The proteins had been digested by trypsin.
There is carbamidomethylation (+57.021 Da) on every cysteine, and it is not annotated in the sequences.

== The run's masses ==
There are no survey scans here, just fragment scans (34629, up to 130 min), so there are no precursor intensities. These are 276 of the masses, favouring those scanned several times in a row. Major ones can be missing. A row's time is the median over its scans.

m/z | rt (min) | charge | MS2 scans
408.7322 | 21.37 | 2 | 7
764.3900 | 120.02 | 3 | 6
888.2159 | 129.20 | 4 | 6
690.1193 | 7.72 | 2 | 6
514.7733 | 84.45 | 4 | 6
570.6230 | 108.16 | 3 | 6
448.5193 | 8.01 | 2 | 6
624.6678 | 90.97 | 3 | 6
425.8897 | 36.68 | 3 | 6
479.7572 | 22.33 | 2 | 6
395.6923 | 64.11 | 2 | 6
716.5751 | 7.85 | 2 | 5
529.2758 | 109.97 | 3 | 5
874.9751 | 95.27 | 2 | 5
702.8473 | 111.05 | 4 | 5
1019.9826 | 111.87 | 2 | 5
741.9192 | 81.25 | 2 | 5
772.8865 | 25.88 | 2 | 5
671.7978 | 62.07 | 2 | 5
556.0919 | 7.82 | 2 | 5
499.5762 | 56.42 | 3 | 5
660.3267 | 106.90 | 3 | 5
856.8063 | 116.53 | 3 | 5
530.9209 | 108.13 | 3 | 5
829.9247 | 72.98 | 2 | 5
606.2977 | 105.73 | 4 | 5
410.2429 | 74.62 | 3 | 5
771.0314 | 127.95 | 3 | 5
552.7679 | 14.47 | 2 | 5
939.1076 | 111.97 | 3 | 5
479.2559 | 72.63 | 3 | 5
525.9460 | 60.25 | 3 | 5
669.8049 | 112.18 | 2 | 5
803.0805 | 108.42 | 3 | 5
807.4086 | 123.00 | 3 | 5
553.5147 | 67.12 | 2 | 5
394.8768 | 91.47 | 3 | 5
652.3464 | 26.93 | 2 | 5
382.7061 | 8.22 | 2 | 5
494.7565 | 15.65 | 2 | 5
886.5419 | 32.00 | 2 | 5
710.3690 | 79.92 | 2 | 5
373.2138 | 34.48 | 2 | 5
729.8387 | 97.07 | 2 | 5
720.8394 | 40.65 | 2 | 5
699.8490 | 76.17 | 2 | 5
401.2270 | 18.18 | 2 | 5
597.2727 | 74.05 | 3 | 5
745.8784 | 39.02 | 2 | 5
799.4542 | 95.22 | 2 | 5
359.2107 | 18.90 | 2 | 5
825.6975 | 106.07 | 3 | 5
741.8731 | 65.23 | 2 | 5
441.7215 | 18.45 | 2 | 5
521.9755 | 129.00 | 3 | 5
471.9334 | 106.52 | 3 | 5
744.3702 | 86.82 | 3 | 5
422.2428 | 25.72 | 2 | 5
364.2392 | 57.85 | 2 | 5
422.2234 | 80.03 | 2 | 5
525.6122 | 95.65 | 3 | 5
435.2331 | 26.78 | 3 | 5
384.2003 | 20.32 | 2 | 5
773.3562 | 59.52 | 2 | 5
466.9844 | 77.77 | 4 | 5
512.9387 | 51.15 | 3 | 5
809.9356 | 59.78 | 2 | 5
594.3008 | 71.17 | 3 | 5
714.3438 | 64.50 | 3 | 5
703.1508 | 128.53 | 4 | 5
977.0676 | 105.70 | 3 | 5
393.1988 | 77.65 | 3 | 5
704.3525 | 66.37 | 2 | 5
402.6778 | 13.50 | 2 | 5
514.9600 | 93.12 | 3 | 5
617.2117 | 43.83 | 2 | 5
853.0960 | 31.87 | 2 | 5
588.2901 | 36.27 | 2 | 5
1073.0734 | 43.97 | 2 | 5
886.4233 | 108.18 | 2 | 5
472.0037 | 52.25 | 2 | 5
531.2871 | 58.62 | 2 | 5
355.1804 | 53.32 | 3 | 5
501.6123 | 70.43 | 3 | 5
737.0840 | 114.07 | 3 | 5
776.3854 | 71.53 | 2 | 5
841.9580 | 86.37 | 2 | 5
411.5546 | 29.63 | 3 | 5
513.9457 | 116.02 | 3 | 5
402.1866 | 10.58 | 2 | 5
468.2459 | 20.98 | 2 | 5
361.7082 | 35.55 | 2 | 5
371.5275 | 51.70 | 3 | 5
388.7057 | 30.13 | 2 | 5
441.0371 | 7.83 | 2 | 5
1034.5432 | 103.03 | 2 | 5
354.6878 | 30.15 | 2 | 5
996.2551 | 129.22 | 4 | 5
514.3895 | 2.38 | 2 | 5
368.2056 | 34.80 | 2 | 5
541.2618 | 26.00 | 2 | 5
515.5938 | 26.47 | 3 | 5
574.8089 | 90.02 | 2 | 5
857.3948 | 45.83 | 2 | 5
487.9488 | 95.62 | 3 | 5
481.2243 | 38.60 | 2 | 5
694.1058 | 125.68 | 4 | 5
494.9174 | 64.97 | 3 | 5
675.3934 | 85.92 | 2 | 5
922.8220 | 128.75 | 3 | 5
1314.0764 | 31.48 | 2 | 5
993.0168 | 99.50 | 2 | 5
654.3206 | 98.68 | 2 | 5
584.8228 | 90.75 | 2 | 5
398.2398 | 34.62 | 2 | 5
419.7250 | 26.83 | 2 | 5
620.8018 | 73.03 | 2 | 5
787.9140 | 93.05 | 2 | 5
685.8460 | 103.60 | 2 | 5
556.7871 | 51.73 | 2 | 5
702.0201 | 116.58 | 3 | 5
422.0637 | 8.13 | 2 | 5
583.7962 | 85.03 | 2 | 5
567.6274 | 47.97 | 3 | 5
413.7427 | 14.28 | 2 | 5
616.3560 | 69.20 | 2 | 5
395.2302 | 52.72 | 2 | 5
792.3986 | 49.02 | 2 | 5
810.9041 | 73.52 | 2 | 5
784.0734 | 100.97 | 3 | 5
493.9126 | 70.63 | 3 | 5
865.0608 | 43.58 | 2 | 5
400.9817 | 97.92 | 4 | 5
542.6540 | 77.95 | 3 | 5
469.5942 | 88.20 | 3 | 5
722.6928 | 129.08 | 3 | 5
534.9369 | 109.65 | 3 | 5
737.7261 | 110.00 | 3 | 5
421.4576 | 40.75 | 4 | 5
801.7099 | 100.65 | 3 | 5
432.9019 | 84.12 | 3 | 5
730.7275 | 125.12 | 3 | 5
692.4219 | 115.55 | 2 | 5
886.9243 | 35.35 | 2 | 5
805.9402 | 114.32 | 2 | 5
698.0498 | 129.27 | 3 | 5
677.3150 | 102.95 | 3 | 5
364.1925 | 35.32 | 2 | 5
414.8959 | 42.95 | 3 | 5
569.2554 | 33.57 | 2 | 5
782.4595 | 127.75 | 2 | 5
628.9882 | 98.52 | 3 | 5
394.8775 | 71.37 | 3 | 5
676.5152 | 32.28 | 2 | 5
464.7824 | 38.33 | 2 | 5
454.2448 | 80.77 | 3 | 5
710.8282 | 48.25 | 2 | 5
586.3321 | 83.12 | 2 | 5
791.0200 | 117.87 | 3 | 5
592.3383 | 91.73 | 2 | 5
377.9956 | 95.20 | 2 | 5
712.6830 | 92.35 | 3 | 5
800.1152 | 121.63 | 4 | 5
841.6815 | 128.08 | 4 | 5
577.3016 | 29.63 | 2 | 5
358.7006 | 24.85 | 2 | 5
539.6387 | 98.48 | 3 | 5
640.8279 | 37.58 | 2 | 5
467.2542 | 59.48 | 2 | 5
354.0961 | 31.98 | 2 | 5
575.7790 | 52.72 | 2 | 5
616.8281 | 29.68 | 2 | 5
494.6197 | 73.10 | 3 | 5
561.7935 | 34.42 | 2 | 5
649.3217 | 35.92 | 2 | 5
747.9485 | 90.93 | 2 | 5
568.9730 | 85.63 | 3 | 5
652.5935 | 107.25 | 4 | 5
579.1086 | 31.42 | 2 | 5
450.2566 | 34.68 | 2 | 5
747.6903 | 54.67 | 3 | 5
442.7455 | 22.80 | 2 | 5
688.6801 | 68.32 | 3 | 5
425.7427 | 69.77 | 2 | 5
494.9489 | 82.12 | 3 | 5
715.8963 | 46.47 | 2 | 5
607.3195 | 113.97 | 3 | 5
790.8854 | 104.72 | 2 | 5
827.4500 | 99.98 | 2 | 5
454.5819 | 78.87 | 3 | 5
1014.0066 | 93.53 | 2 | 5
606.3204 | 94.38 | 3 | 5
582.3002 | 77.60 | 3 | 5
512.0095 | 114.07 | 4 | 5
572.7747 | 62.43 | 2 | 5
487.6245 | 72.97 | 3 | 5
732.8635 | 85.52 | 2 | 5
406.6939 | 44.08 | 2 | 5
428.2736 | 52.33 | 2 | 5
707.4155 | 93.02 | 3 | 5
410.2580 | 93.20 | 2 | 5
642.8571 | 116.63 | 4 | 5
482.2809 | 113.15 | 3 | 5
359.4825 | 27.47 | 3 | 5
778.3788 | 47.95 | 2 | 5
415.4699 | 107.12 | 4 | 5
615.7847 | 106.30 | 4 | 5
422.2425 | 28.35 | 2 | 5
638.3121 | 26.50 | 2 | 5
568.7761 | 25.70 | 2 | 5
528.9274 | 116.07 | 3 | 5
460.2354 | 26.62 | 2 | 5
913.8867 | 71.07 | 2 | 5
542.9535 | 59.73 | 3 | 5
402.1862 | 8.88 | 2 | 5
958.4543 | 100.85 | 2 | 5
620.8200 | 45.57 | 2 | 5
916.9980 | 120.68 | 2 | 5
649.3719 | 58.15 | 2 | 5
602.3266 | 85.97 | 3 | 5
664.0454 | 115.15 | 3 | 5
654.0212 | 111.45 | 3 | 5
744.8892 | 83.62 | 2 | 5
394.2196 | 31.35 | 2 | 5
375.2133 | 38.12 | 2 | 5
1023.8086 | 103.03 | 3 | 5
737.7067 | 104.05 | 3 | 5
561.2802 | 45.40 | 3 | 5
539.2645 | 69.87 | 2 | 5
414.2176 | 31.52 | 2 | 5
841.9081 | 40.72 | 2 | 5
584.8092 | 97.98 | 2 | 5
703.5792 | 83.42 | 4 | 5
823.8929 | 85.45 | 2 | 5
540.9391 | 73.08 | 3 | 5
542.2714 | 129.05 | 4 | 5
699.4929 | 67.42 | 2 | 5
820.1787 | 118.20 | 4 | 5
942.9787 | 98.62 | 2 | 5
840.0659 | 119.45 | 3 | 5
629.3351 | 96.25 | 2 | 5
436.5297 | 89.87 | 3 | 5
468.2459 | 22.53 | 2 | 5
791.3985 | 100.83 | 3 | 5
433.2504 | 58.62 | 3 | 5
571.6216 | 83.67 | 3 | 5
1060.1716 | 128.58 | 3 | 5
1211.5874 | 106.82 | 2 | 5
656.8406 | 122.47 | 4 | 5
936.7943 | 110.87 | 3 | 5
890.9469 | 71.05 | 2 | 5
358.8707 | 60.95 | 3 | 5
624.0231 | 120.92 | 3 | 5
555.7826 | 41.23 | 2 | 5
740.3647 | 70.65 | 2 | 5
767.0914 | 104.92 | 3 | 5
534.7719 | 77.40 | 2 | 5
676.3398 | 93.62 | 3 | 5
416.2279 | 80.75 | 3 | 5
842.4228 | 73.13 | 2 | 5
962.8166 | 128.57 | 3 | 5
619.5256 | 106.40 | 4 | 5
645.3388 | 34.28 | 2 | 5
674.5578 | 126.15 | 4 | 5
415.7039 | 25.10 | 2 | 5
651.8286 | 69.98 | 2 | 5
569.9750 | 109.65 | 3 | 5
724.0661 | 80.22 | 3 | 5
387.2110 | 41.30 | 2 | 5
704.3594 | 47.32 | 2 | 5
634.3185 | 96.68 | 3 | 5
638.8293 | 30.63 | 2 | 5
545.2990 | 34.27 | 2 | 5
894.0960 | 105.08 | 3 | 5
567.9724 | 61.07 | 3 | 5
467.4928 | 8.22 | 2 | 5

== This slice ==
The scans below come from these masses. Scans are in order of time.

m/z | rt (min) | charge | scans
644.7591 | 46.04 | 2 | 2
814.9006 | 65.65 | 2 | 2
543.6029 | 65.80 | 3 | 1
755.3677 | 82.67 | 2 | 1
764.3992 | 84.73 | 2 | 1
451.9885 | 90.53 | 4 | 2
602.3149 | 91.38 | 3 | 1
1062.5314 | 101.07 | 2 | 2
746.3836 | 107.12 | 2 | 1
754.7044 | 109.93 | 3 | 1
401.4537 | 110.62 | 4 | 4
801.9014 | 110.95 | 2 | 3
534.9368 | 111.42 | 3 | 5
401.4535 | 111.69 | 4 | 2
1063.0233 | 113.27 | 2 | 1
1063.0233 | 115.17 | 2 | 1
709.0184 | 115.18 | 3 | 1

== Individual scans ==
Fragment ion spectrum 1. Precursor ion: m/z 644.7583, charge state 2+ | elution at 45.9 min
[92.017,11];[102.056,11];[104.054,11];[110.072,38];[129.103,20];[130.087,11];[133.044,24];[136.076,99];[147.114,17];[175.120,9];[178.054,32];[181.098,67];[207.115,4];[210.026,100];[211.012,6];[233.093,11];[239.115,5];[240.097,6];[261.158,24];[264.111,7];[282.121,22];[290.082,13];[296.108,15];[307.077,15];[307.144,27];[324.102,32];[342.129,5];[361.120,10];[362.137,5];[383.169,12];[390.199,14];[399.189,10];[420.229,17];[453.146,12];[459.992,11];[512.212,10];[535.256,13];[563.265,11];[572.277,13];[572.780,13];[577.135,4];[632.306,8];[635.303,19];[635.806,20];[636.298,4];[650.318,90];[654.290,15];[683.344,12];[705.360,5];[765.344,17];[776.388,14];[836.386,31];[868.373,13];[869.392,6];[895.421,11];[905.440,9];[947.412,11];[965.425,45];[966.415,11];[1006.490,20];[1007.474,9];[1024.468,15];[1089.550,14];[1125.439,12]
Likeliest peptide: YCEADPYEGGK [secure]
What each peak is: 102.06 -> Imm-E, 129.10 -> y1-H2O, 130.09 -> y1-NH3, 133.04 -> Imm-C(cam), 136.08 -> Imm-Y, 147.11 -> y1, 261.16 -> y3, 296.11 -> a2, 324.10 -> b2, 361.12 -> int CEA, 390.20 -> y4, 453.15 -> b3, 535.26 -> y5-H2O, 632.31 -> y6-H2O, 650.32 -> y6, 765.34 -> y7, 836.39 -> y8, 947.41 -> y9-H2O, 965.43 -> y9
Further peaks fit a co-eluting peptide: SGHTEAAVDLCK, charge 2, m/z 644.30; its peaks: 282.12 -> b3, 307.14 -> y2, 383.17 -> b4, 420.23 -> y3, 512.21 -> b5, 654.29 -> b7, 705.36 -> y6, 905.44 -> y8, 1006.49 -> y9

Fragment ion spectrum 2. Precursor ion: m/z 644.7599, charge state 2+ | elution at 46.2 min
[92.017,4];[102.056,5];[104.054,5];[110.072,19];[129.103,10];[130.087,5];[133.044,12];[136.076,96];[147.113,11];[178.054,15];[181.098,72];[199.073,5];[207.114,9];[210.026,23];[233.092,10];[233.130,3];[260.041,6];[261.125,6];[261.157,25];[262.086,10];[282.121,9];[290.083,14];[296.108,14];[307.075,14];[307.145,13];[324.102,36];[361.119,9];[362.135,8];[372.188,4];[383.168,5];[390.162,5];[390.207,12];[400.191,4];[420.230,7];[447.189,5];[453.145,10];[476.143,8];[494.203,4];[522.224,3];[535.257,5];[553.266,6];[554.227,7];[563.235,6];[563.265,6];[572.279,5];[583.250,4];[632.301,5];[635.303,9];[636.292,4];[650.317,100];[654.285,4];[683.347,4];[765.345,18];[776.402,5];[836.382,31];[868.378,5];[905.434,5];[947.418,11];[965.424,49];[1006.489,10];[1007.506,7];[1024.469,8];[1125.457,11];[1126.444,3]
The same precursor as scan 1 and at about the same time. The peaks in common include that scan's b2, b3, y1, y3, y6, y7, y8 and y9.
Likeliest peptide: YCEADPYEGGK [secure]
What each peak is: 102.06 -> Imm-E, 129.10 -> y1-H2O, 130.09 -> y1-NH3, 133.04 -> Imm-C(cam), 136.08 -> Imm-Y, 147.11 -> y1, 233.13 -> int PY-CO, 261.13 -> int PY, 261.16 -> y3, 262.09 -> int CE-CO, 290.08 -> int CE, 296.11 -> a2, 324.10 -> b2, 361.12 -> int CEA, 372.19 -> y4-H2O, 447.19 -> int ADPY, 453.15 -> b3, 476.14 -> int CEAD, 535.26 -> y5-H2O, 553.27 -> y5, 554.23 -> y10-H2O^2+, 563.24 -> y10^2+, 632.30 -> y6-H2O, 650.32 -> y6, 765.35 -> y7, 836.38 -> y8, 947.42 -> y9-H2O, 965.42 -> y9, 1125.46 -> y10
Further peaks fit a co-eluting peptide: SGHTEAAVDLCK, charge 2, m/z 644.30; its peaks: 282.12 -> b3, 307.15 -> y2, 383.17 -> b4, 420.23 -> y3, 583.25 -> b6, 654.29 -> b7, 776.40 -> y7, 868.38 -> b9, 1006.49 -> y9

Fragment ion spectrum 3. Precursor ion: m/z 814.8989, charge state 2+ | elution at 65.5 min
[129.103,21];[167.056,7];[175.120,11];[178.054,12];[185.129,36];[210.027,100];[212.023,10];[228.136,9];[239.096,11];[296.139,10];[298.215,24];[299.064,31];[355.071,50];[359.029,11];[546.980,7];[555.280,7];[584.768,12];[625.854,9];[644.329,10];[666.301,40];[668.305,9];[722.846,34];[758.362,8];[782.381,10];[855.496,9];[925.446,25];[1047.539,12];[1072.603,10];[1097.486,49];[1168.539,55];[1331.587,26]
Likeliest peptide: LALYAGDKEGSGYER [secure]
What each peak is: 175.12 -> y1, 185.13 -> b2, 298.22 -> b3, 584.77 -> y11^2+, 666.30 -> y12^2+, 668.31 -> y6, 722.85 -> y13^2+, 758.36 -> y14^2+, 925.45 -> y8, 1097.49 -> y10, 1168.54 -> y11, 1331.59 -> y12

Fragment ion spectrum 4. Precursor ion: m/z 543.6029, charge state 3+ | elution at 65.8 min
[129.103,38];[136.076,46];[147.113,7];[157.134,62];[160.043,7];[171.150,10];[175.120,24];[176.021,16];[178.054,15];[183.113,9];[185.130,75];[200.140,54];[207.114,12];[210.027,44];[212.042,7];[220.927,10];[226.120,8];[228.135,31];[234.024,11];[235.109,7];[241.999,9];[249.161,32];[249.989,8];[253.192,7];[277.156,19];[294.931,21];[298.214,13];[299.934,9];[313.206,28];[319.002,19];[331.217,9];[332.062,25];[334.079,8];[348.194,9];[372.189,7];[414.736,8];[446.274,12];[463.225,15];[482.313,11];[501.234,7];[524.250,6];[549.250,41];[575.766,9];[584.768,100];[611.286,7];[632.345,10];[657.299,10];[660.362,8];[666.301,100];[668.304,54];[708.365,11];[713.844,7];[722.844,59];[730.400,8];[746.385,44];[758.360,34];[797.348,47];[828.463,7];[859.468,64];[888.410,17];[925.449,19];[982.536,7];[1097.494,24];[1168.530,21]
The same neutral mass as scan 3, at another charge and at about the same time. Recurring here: that scan's y6, y8, y10, y11, y11^2+, y12^2+, y13^2+ and y14^2+.
Likeliest peptide: LALYAGDKEGSGYER [secure]
What each peak is: 136.08 -> Imm-Y, 157.13 -> a2, 175.12 -> y1, 185.13 -> b2, 207.11 -> int YA-CO, 235.11 -> int YA, 249.16 -> int LY-CO, 277.16 -> int LY, 298.21 -> b3, 348.19 -> int ALY, 372.19 -> int AGDK, 463.23 -> y8^2+, 524.25 -> y4, 549.25 -> y10^2+, 575.77 -> y11-H2O^2+, 584.77 -> y11^2+, 611.29 -> y5, 657.30 -> y12-H2O^2+, 666.30 -> y12^2+, 668.30 -> y6, 713.84 -> y13-H2O^2+, 722.84 -> y13^2+, 758.36 -> y14^2+, 797.35 -> y7, 925.45 -> y8, 1097.49 -> y10, 1168.53 -> y11
Further peaks fit a co-eluting peptide: NIINADSIAR, charge 2, m/z 543.80; its peaks: 228.14 -> b2, 446.27 -> y4, 632.35 -> y6, 746.39 -> y7, 859.47 -> y8

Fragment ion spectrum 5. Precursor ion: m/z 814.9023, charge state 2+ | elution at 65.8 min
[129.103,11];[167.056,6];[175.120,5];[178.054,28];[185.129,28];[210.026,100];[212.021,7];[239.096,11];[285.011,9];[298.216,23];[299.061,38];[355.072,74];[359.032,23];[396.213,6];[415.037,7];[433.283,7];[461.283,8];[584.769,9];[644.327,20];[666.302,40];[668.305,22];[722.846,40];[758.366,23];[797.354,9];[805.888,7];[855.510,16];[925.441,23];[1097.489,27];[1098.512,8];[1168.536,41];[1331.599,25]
Same neutral mass as scan 4, in a different charge state and at about the same time. Shared peaks include scan 4's y7, y8, y10, y11, y11^2+, y12^2+, y13^2+ and y14^2+.
Likeliest peptide: LALYAGDKEGSGYER [secure]
What each peak is: 175.12 -> y1, 185.13 -> b2, 298.22 -> b3, 433.28 -> a4, 461.28 -> b4, 584.77 -> y11^2+, 666.30 -> y12^2+, 668.31 -> y6, 722.85 -> y13^2+, 758.37 -> y14^2+, 797.35 -> y7, 925.44 -> y8, 1097.49 -> y10, 1168.54 -> y11, 1331.60 -> y12

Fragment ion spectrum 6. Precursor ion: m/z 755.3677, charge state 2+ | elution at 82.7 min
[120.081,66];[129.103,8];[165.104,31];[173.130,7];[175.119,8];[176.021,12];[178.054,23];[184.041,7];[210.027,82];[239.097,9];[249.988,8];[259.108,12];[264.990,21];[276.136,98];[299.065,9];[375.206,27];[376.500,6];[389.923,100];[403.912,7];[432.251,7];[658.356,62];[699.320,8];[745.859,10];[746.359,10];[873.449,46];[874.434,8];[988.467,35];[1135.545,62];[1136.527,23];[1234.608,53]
Likeliest peptide: FQVFDSQPEVASR [secure]
What each peak is: 120.08 -> Imm-F, 175.12 -> y1, 259.11 -> b2-NH3, 276.14 -> b2, 375.21 -> b3, 658.36 -> y6, 746.36 -> precursor-H2O^2+, 873.45 -> y8, 988.47 -> y9, 1135.55 -> y10, 1234.61 -> y11

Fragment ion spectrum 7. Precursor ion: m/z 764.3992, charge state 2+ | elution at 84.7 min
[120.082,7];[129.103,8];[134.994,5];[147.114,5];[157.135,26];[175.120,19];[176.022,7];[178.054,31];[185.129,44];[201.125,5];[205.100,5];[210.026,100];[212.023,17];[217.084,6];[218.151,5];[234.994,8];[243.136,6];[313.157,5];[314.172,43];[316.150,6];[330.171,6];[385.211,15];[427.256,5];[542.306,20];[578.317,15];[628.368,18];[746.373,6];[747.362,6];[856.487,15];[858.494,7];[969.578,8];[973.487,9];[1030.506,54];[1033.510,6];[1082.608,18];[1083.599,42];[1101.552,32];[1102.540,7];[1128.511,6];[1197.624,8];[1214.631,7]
Likeliest peptide: ALELAGTDEPEALAK [secure]
What each peak is: 129.10 -> y1-H2O, 147.11 -> y1, 157.14 -> a2, 185.13 -> b2, 201.13 -> y2-NH3, 218.15 -> y2, 314.17 -> b3, 385.21 -> int EALA, 427.26 -> b4, 628.37 -> y6, 973.49 -> y9, 1030.51 -> y10, 1101.55 -> y11, 1214.63 -> y12

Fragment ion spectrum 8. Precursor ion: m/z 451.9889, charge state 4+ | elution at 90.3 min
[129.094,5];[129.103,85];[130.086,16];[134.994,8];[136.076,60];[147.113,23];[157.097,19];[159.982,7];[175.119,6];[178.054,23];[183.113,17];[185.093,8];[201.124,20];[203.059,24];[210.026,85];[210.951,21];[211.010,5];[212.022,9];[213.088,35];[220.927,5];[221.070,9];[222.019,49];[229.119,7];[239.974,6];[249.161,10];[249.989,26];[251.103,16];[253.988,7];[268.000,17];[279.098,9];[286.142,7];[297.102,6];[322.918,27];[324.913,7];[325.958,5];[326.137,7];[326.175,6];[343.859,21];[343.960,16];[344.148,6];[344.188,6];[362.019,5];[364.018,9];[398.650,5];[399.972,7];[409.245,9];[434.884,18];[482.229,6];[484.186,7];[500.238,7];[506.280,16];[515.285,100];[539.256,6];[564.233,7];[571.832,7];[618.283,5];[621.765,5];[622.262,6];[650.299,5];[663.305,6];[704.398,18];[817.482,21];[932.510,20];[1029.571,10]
Likeliest peptide: GVEVDYLPDLGKDKEK [secure]
What each peak is: 129.10 -> a2, 130.09 -> y1-NH3, 136.08 -> Imm-Y, 147.11 -> y1, 157.10 -> b2, 185.09 -> int PD-CO, 201.12 -> int VE-CO, 213.09 -> int PD, 229.12 -> int VE, 251.10 -> int DY-CO, 279.10 -> int DY, 286.14 -> b3, 326.14 -> int EVD-H2O, 326.18 -> int LPD, 343.86 -> y9^3+, 344.15 -> int EVD, 344.19 -> y6-NH3^2+, 409.25 -> y7^2+, 482.23 -> b5-H2O, 500.24 -> b5, 506.28 -> y9-H2O^2+, 515.29 -> y9^2+, 571.83 -> y10^2+, 663.31 -> b6, 704.40 -> y6, 817.48 -> y7, 932.51 -> y8, 1029.57 -> y9

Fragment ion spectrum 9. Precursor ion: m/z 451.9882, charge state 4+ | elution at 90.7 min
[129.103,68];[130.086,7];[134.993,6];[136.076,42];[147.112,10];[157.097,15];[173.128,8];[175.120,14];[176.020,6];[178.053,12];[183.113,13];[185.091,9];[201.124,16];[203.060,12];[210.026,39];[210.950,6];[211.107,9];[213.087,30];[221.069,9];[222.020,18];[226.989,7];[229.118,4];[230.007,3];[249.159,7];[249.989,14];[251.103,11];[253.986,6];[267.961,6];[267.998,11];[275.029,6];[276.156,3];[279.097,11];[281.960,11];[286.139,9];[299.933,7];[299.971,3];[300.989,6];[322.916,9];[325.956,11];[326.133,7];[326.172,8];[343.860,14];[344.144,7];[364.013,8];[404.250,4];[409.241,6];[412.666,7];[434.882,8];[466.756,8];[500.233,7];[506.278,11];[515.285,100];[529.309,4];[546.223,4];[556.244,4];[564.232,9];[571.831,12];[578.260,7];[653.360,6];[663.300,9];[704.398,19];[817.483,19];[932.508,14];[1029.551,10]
Same precursor as scan 8 and at about the same time. Recurring here: scan 8's y6, y7, y7^2+, y8, y9, y9^2+, y9^3+ and y10^2+.
Likeliest peptide: GVEVDYLPDLGKDKEK [secure]
What each peak is: 129.10 -> a2, 130.09 -> y1-NH3, 136.08 -> Imm-Y, 147.11 -> y1, 157.10 -> b2, 185.09 -> int PD-CO, 201.12 -> int VE-CO, 211.11 -> int VE-H2O, 213.09 -> int PD, 229.12 -> int VE, 251.10 -> int DY-CO, 276.16 -> y2, 279.10 -> int DY, 286.14 -> b3, 326.13 -> int EVD-H2O, 326.17 -> int LPD, 343.86 -> y9^3+, 344.14 -> int EVD, 404.25 -> y3, 409.24 -> y7^2+, 466.76 -> y8^2+, 500.23 -> b5, 506.28 -> y9-H2O^2+, 515.29 -> y9^2+, 571.83 -> y10^2+, 653.36 -> y11^2+, 663.30 -> b6, 704.40 -> y6, 817.48 -> y7, 932.51 -> y8, 1029.55 -> y9

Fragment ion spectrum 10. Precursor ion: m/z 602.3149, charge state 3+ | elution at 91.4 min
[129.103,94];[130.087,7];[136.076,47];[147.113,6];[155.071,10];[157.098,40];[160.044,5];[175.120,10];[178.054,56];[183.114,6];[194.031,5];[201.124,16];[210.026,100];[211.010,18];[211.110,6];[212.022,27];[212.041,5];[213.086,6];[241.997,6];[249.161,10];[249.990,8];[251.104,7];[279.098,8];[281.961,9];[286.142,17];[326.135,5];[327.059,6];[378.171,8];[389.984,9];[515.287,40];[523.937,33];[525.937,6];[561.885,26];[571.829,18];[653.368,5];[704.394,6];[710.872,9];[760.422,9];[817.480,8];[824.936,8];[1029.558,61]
The same neutral mass as scan 9, at another charge. The peaks in common include that scan's b3, y1, y6, y7, y9, y9^2+, y10^2+ and y11^2+.
Likeliest peptide: GVEVDYLPDLGKDKEK [secure]
What each peak is: 129.10 -> a2, 130.09 -> y1-NH3, 136.08 -> Imm-Y, 147.11 -> y1, 157.10 -> b2, 213.09 -> int PD, 251.10 -> int DY-CO, 279.10 -> int DY, 286.14 -> b3, 378.17 -> int VDY, 515.29 -> y9^2+, 571.83 -> y10^2+, 653.37 -> y11^2+, 704.39 -> y6, 710.87 -> y12^2+, 760.42 -> y13^2+, 817.48 -> y7, 824.94 -> y14^2+, 1029.56 -> y9

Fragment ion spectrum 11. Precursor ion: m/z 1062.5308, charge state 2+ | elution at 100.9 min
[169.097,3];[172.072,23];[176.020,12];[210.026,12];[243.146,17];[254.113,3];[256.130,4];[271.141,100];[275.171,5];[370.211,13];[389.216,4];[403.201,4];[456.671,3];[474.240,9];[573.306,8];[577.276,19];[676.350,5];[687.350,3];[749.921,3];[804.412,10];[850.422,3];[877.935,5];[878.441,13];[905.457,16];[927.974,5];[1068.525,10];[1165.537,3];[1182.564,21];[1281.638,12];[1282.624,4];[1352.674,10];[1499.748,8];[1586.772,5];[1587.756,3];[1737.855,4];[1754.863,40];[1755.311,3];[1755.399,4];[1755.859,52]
Likeliest peptide: NGVVPASFAVNYTQVGMNAGK [secure]
What each peak is: 169.10 -> int PA, 172.07 -> b2, 243.15 -> a3, 254.11 -> b3-NH3, 256.13 -> int PAS, 271.14 -> b3, 275.17 -> y3, 370.21 -> b4, 389.22 -> y4, 403.20 -> int PASF, 474.24 -> int PASFA, 573.31 -> int PASFAV, 577.28 -> y6, 676.35 -> y7, 804.41 -> y8, 877.94 -> y17^2+, 905.46 -> y9, 1068.53 -> y10, 1165.54 -> y11-NH3, 1182.56 -> y11, 1281.64 -> y12, 1352.67 -> y13, 1499.75 -> y14, 1586.77 -> y15, 1737.86 -> y17-NH3, 1754.86 -> y17, 1755.86 -> y17 iso1

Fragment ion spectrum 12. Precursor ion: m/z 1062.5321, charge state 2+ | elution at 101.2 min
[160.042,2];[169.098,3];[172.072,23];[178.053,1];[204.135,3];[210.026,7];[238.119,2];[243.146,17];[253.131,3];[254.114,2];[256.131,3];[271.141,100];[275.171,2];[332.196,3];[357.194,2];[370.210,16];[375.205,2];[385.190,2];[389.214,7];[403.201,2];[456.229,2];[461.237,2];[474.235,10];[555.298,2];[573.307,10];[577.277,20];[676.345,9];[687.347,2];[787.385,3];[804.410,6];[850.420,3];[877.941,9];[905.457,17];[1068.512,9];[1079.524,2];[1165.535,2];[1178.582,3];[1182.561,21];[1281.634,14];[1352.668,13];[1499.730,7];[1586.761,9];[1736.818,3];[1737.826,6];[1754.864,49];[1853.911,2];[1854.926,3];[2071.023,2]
The same precursor as scan 11 and at about the same time. Recurring here: scan 11's y10, y11, y12, y13, y14, y15, y17 and y17^2+.
Likeliest peptide: NGVVPASFAVNYTQVGMNAGK [secure]
What each peak is: 169.10 -> int PA, 172.07 -> b2, 204.14 -> y2, 238.12 -> int PAS-H2O, 243.15 -> a3, 253.13 -> b3-H2O, 254.11 -> b3-NH3, 256.13 -> int PAS, 271.14 -> b3, 275.17 -> y3, 370.21 -> b4, 389.21 -> y4, 403.20 -> int PASF, 474.24 -> int PASFA, 573.31 -> int PASFAV, 577.28 -> y6, 676.35 -> y7, 787.39 -> y8-NH3, 804.41 -> y8, 877.94 -> y17^2+, 905.46 -> y9, 1068.51 -> y10, 1165.54 -> y11-NH3, 1182.56 -> y11, 1281.63 -> y12, 1352.67 -> y13, 1499.73 -> y14, 1586.76 -> y15, 1736.82 -> y17-H2O, 1737.83 -> y17-NH3, 1754.86 -> y17, 1853.91 -> y18, 1854.93 -> y18 iso1

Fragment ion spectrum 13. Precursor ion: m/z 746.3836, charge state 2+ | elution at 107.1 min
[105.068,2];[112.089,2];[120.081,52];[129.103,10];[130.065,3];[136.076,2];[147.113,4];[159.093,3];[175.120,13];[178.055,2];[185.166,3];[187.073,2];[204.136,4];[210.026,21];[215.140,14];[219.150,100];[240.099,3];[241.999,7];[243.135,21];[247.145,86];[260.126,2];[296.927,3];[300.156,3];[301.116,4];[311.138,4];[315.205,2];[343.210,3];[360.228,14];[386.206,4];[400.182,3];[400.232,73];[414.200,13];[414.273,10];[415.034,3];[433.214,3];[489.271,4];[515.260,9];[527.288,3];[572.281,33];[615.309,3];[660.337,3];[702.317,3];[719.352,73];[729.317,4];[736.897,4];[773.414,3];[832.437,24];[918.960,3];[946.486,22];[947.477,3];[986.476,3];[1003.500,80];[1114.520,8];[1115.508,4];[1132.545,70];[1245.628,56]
Likeliest peptide: FVIEGNIFGDGPAR [secure]
What each peak is: 112.09 -> Imm-R-NH3, 120.08 -> Imm-F, 175.12 -> y1, 187.07 -> int EG, 215.14 -> int IE-CO, 219.15 -> a2, 243.14 -> int IE, 247.15 -> b2, 300.16 -> int IEG, 301.12 -> int EGN, 343.21 -> y3, 360.23 -> b3, 400.23 -> y4, 414.20 -> int IEGN, 433.21 -> int IFGD, 489.27 -> b4, 515.26 -> y5, 572.28 -> y6, 660.34 -> b6, 702.32 -> y7-NH3, 719.35 -> y7, 832.44 -> y8, 946.49 -> y9, 986.48 -> y10-NH3, 1003.50 -> y10, 1115.51 -> y11-NH3, 1132.55 -> y11, 1245.63 -> y12

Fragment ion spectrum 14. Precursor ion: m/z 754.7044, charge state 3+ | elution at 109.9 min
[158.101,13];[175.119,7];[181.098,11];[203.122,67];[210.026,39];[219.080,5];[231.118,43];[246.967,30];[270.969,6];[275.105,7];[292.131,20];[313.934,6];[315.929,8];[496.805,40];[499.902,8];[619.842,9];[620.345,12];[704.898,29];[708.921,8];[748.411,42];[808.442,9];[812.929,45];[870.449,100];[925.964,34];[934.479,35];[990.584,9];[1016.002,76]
Likeliest peptide: MVYQDESGLMDLSPPRLPGR isolated at M+1 [probable]
What each peak is: 175.12 -> y1, 203.12 -> a2, 231.12 -> b2, 292.13 -> int YQ, 496.81 -> y9^2+, 619.84 -> y11^2+, 620.35 -> y11^2+ iso1, 704.90 -> y13^2+, 748.41 -> y14^2+, 812.93 -> y15^2+, 870.45 -> y16^2+, 925.96 -> y17-NH3^2+, 934.48 -> y17^2+, 1016.00 -> y18^2+

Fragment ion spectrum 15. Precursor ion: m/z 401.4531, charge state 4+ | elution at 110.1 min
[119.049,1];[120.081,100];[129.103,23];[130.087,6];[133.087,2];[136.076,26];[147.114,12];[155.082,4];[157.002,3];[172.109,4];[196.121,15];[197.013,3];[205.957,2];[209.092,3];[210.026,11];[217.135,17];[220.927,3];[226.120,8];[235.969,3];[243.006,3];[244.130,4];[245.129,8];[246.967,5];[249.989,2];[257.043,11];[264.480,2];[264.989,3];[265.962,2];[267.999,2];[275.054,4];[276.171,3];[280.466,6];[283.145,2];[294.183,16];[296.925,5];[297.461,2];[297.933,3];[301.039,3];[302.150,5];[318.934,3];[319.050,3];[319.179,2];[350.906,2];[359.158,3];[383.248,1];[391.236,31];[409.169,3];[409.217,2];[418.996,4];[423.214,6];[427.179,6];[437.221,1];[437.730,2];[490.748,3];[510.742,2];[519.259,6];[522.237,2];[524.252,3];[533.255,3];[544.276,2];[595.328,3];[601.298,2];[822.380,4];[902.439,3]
Likeliest peptide: DKDGKPGFYGFPFK [secure]
What each peak is: 120.08 -> Imm-F, 129.10 -> y1-H2O, 130.09 -> y1-NH3, 136.08 -> Imm-Y, 147.11 -> y1, 155.08 -> int PG, 196.12 -> y3^2+, 217.14 -> int FP-CO, 226.12 -> b2-H2O, 244.13 -> b2, 245.13 -> int FP, 276.17 -> y2-H2O, 294.18 -> y2, 302.15 -> int PGF, 359.16 -> b3, 391.24 -> y3, 423.21 -> b8^2+, 522.24 -> int PGFYG, 524.25 -> b10-H2O^2+, 533.26 -> b10^2+, 544.28 -> b5, 595.33 -> y5

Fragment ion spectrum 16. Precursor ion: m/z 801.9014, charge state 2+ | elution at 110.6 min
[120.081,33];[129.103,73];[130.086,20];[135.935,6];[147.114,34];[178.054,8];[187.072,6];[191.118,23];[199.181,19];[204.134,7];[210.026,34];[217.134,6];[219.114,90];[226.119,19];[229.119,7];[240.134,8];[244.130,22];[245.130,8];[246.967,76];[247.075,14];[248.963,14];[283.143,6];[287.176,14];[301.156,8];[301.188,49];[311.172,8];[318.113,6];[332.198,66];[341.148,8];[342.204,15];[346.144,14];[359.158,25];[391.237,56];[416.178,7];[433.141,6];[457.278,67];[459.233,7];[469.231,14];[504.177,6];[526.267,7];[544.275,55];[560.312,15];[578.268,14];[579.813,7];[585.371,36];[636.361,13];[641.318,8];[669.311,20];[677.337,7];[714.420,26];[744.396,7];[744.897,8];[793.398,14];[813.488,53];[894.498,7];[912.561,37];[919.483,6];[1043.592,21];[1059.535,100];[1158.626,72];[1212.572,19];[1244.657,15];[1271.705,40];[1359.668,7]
Same neutral mass as scan 15, at another charge and at about the same time. Recurring here: scan 15's b2, b3, b5, y1 and y3.
Likeliest peptide: DKDGKPGFYGFPFK [secure]
What each peak is: 120.08 -> Imm-F, 129.10 -> y1-H2O, 130.09 -> y1-NH3, 147.11 -> y1, 226.12 -> b2-H2O, 244.13 -> b2, 341.15 -> b3-H2O, 359.16 -> b3, 391.24 -> y3, 416.18 -> b4, 526.27 -> b5-H2O, 544.28 -> b5, 669.31 -> int PGFYGF, 744.40 -> y13^2+, 744.90 -> y13^2+ iso1, 793.40 -> precursor-NH3^2+, 1059.54 -> y9, 1212.57 -> b11, 1244.66 -> y11, 1359.67 -> y12
Further peaks fit a co-eluting peptide: FAIIDMVVEKPNVK, charge 2, m/z 801.95; its peaks: 219.11 -> b2, 332.20 -> b3, 457.28 -> y4, 560.31 -> b5, 585.37 -> y5, 714.42 -> y6, 813.49 -> y7, 912.56 -> y8, 1043.59 -> y9, 1158.63 -> y10, 1271.71 -> y11

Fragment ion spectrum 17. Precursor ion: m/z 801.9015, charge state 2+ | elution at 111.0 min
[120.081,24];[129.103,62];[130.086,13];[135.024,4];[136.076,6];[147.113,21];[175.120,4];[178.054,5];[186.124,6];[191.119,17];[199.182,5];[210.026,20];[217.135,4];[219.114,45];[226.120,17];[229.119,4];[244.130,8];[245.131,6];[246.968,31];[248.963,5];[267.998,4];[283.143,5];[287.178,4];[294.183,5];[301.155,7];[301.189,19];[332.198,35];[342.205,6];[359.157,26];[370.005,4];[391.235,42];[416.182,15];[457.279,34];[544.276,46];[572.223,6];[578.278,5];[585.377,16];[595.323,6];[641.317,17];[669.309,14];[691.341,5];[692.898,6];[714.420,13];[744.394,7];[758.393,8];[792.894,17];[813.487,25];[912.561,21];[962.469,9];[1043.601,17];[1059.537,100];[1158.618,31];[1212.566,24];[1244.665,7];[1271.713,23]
The same precursor as scan 16 and at about the same time. Recurring here: that scan's b4, b5, b11, y1, y3, y9, y11 and y13^2+.
Likeliest peptide: DKDGKPGFYGFPFK [secure]
What each peak is: 120.08 -> Imm-F, 129.10 -> y1-H2O, 130.09 -> y1-NH3, 136.08 -> Imm-Y, 147.11 -> y1, 186.12 -> int GK, 217.14 -> int FP-CO, 226.12 -> b2-H2O, 244.13 -> b2, 245.13 -> int FP, 294.18 -> y2, 301.16 -> int KDG, 359.16 -> b3, 391.24 -> y3, 416.18 -> b4, 544.28 -> b5, 595.32 -> y5, 641.32 -> b6, 669.31 -> int PGFYGF, 744.39 -> y13^2+, 758.39 -> y6, 792.89 -> precursor-H2O^2+, 962.47 -> y8, 1059.54 -> y9, 1212.57 -> b11, 1244.67 -> y11
Further peaks fit a co-eluting peptide: FAIIDMVVEKPNVK, charge 2, m/z 801.95; its peaks: 219.11 -> b2, 332.20 -> b3, 457.28 -> y4, 585.38 -> y5, 714.42 -> y6, 813.49 -> y7, 912.56 -> y8, 1043.60 -> y9, 1158.62 -> y10, 1271.71 -> y11

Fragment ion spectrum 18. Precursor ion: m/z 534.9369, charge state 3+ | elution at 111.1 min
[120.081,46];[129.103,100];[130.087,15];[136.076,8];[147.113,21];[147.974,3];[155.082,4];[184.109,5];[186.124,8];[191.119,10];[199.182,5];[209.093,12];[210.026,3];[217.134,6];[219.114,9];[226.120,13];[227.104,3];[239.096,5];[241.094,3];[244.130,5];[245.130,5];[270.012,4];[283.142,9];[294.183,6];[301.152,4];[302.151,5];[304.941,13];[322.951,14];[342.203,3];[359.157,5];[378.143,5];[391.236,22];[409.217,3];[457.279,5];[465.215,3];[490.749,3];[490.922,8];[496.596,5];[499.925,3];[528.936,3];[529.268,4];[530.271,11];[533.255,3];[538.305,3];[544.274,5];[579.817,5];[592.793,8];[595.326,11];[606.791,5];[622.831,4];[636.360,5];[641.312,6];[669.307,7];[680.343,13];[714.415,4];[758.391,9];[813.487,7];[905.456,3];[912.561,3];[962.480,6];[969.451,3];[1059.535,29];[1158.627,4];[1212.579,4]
Same neutral mass as scan 17, at another charge and at about the same time. The peaks in common include scan 17's b11, y1, y2, y3, y5, y6, y8 and y9.
Likeliest peptide: DKDGKPGFYGFPFK [secure]
What each peak is: 120.08 -> Imm-F, 129.10 -> y1-H2O, 130.09 -> y1-NH3, 136.08 -> Imm-Y, 147.11 -> y1, 155.08 -> int PG, 186.12 -> int GK, 217.13 -> int FP-CO, 226.12 -> b2-H2O, 227.10 -> b2-NH3, 244.13 -> b2, 245.13 -> int FP, 294.18 -> y2, 301.15 -> int KDG, 302.15 -> int PGF, 359.16 -> b3, 391.24 -> y3, 465.22 -> int PGFY, 496.60 -> y13^3+, 528.94 -> precursor-H2O^3+, 529.27 -> precursor-NH3^3+, 530.27 -> y9^2+, 533.26 -> b10^2+, 538.31 -> y4, 544.27 -> b5, 595.33 -> y5, 606.79 -> b11^2+, 622.83 -> y11^2+, 669.31 -> int PGFYGF, 680.34 -> y12^2+, 758.39 -> y6, 905.46 -> y7, 962.48 -> y8, 1059.54 -> y9, 1212.58 -> b11

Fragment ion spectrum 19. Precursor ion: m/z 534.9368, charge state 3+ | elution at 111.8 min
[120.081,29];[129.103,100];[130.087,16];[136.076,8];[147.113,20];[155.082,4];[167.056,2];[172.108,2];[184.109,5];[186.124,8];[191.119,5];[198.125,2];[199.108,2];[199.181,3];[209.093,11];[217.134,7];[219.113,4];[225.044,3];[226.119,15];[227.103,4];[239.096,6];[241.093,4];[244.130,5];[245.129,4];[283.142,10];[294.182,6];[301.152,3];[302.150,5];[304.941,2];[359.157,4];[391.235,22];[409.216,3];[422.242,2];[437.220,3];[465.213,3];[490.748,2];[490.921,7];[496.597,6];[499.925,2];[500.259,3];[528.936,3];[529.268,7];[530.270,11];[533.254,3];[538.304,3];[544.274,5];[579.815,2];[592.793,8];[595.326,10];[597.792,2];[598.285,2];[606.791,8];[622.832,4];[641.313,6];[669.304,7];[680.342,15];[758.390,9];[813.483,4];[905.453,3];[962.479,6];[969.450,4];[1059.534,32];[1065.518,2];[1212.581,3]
The same neutral mass as scan 17, at another charge. The peaks in common include scan 17's b11, y1, y2, y3, y5, y6, y8 and y9.
Likeliest peptide: DKDGKPGFYGFPFK [secure]
What each peak is: 120.08 -> Imm-F, 129.10 -> y1-H2O, 130.09 -> y1-NH3, 136.08 -> Imm-Y, 147.11 -> y1, 155.08 -> int PG, 186.12 -> int GK, 217.13 -> int FP-CO, 226.12 -> b2-H2O, 227.10 -> b2-NH3, 244.13 -> b2, 245.13 -> int FP, 294.18 -> y2, 301.15 -> int KDG, 302.15 -> int PGF, 359.16 -> b3, 391.24 -> y3, 465.21 -> int PGFY, 496.60 -> y13^3+, 528.94 -> precursor-H2O^3+, 529.27 -> precursor-NH3^3+, 530.27 -> y9^2+, 533.25 -> b10^2+, 538.30 -> y4, 544.27 -> b5, 595.33 -> y5, 606.79 -> b11^2+, 622.83 -> y11^2+, 669.30 -> int PGFYGF, 680.34 -> y12^2+, 758.39 -> y6, 905.45 -> y7, 962.48 -> y8, 1059.53 -> y9, 1212.58 -> b11

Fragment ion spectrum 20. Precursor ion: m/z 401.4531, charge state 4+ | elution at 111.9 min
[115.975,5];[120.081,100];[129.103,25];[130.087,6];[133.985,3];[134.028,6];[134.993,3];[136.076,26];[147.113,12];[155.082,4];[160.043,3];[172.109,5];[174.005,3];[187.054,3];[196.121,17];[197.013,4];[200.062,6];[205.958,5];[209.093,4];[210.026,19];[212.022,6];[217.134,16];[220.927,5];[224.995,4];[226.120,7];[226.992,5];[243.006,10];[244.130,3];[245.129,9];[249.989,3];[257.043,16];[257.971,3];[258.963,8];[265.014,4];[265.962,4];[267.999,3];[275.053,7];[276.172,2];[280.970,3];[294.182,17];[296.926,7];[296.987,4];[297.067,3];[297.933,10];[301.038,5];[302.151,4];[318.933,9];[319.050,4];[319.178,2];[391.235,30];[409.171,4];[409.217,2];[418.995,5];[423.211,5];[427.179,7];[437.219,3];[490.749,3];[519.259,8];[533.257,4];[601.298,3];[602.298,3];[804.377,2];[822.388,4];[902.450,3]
The same precursor as scan 15, but 2 min later. Shared peaks include that scan's b2, b8^2+, b10^2+, y1, y2, y3 and y3^2+.
Likeliest peptide: DKDGKPGFYGFPFK [probable]
What each peak is: 120.08 -> Imm-F, 129.10 -> y1-H2O, 130.09 -> y1-NH3, 136.08 -> Imm-Y, 147.11 -> y1, 155.08 -> int PG, 196.12 -> y3^2+, 217.13 -> int FP-CO, 226.12 -> b2-H2O, 244.13 -> b2, 245.13 -> int FP, 276.17 -> y2-H2O, 294.18 -> y2, 302.15 -> int PGF, 391.24 -> y3, 423.21 -> b8^2+, 533.26 -> b10^2+

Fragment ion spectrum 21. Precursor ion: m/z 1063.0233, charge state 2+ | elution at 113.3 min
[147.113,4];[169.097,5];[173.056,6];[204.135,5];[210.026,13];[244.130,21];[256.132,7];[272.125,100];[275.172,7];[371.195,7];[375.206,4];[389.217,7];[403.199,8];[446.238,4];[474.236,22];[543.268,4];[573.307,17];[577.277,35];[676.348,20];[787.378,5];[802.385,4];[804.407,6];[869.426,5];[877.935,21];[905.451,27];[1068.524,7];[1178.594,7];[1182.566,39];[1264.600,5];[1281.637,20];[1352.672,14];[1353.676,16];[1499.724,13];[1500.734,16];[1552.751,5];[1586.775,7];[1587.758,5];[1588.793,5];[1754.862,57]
Against scan 12, this peptide measures about 0.98 Da heavier. The peaks in common include that scan's y10, y11, y12, y13, y14, y15, y17 and y17^2+. Moved by the same mass: scan 12's b2 to 173.06, b3 to 272.13, b4 to 371.20.
Likeliest peptide: N(+0.98)GVVPASFAVNYTQVGMNAGK [secure]
What each peak is: 147.11 -> y1, 169.10 -> int PA, 173.06 -> b2, 204.14 -> y2, 244.13 -> a3, 256.13 -> int PAS, 272.13 -> b3, 275.17 -> y3, 371.20 -> b4, 389.22 -> y4, 403.20 -> int PASF, 474.24 -> int PASFA, 573.31 -> int PASFAV, 577.28 -> y6, 676.35 -> y7, 787.38 -> y8-NH3, 804.41 -> y8, 869.43 -> y17-NH3^2+, 877.94 -> y17^2+, 905.45 -> y9, 1068.52 -> y10, 1182.57 -> y11, 1264.60 -> y12-NH3, 1281.64 -> y12, 1352.67 -> y13, 1353.68 -> y13 iso1, 1499.72 -> y14, 1500.73 -> y14 iso1, 1586.78 -> y15, 1588.79 -> b16-NH3, 1754.86 -> y17

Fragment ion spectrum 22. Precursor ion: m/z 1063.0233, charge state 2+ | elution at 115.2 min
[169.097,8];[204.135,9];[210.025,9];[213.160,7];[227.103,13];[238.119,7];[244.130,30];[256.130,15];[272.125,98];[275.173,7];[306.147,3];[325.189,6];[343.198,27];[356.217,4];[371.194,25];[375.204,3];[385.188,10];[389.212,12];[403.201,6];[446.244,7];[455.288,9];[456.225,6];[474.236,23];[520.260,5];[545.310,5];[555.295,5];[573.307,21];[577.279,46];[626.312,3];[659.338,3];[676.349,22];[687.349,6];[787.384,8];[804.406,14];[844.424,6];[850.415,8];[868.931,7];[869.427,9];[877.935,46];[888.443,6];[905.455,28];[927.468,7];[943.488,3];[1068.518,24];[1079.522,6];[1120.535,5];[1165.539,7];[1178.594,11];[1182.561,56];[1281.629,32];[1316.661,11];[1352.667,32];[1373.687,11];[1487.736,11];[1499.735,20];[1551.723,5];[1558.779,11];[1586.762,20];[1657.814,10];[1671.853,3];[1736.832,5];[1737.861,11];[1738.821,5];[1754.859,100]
The same precursor as scan 21, but 2 min later. The peaks in common include that scan's y10, y11, y12, y13, y14, y15, y17 and y17^2+.
Likeliest peptide: N(+0.98)GVVPASFAVNYTQVGMNAGK [probable]
What each peak is: 169.10 -> int PA, 204.14 -> y2, 238.12 -> int PAS-H2O, 244.13 -> a3, 256.13 -> int PAS, 272.13 -> b3, 275.17 -> y3, 306.15 -> int ASF, 343.20 -> a4, 371.19 -> b4, 389.21 -> y4, 403.20 -> int PASF, 474.24 -> int PASFA, 520.26 -> y5, 573.31 -> int PASFAV, 577.28 -> y6, 626.31 -> b7, 676.35 -> y7, 787.38 -> y8-NH3, 804.41 -> y8, 844.42 -> b9, 868.93 -> y17-H2O^2+, 869.43 -> y17-NH3^2+, 877.94 -> y17^2+, 905.46 -> y9, 927.47 -> y18^2+, 943.49 -> b10, 1068.52 -> y10, 1165.54 -> y11-NH3, 1182.56 -> y11, 1281.63 -> y12, 1352.67 -> y13, 1499.74 -> y14, 1586.76 -> y15, 1657.81 -> y16, 1736.83 -> b17, 1754.86 -> y17

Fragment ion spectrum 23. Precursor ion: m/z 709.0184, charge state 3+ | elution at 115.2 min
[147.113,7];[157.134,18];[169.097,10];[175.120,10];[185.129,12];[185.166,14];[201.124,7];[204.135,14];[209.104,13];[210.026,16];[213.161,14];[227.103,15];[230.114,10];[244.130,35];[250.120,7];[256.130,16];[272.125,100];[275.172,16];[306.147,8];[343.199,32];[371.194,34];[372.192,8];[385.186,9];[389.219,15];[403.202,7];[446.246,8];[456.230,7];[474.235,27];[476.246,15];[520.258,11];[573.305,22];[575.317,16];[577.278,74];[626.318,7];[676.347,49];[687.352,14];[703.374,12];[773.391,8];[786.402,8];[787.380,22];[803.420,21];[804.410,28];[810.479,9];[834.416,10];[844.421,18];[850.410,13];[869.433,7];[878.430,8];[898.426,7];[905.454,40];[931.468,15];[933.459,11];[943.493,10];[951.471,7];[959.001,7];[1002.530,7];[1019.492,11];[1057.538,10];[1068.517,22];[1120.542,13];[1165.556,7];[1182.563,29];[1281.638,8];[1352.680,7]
Same neutral mass as scan 21, in a different charge state, but 2 min later. The peaks in common include scan 21's y6, y7, y8, y9, y10, y11, y12 and y13.
Likeliest peptide: N(+0.98)GVVPASFAVNYTQVGMNAGK [secure]
What each peak is: 147.11 -> y1, 169.10 -> int PA, 204.14 -> y2, 230.11 -> int TQ, 244.13 -> a3, 256.13 -> int PAS, 272.13 -> b3, 275.17 -> y3, 306.15 -> int ASF, 343.20 -> a4, 371.19 -> b4, 372.19 -> y4-NH3, 389.22 -> y4, 403.20 -> int PASF, 474.24 -> int PASFA, 520.26 -> y5, 573.31 -> int PASFAV, 577.28 -> y6, 626.32 -> b7, 676.35 -> y7, 773.39 -> b8, 787.38 -> y8-NH3, 804.41 -> y8, 844.42 -> b9, 905.45 -> y9, 943.49 -> b10, 1057.54 -> b11, 1068.52 -> y10, 1182.56 -> y11, 1281.64 -> y12, 1352.68 -> y13

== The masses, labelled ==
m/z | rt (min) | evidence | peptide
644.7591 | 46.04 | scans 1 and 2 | YCEADPYEGGK
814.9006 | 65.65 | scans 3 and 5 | LALYAGDKEGSGYER
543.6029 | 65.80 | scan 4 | LALYAGDKEGSGYER
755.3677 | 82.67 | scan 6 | FQVFDSQPEVASR
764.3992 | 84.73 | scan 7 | ALELAGTDEPEALAK
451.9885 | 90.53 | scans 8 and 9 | GVEVDYLPDLGKDKEK
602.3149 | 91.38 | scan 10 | GVEVDYLPDLGKDKEK
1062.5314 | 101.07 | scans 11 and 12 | NGVVPASFAVNYTQVGMNAGK
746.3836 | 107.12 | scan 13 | FVIEGNIFGDGPAR
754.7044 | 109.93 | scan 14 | MVYQDESGLMDLSPPRLPGR isolated at M+1
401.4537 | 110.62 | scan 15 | DKDGKPGFYGFPFK
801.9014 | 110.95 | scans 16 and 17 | DKDGKPGFYGFPFK
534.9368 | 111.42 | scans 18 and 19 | DKDGKPGFYGFPFK
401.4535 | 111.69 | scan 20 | DKDGKPGFYGFPFK
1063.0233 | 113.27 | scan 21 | N(+0.98)GVVPASFAVNYTQVGMNAGK
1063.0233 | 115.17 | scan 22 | N(+0.98)GVVPASFAVNYTQVGMNAGK
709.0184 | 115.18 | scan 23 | N(+0.98)GVVPASFAVNYTQVGMNAGK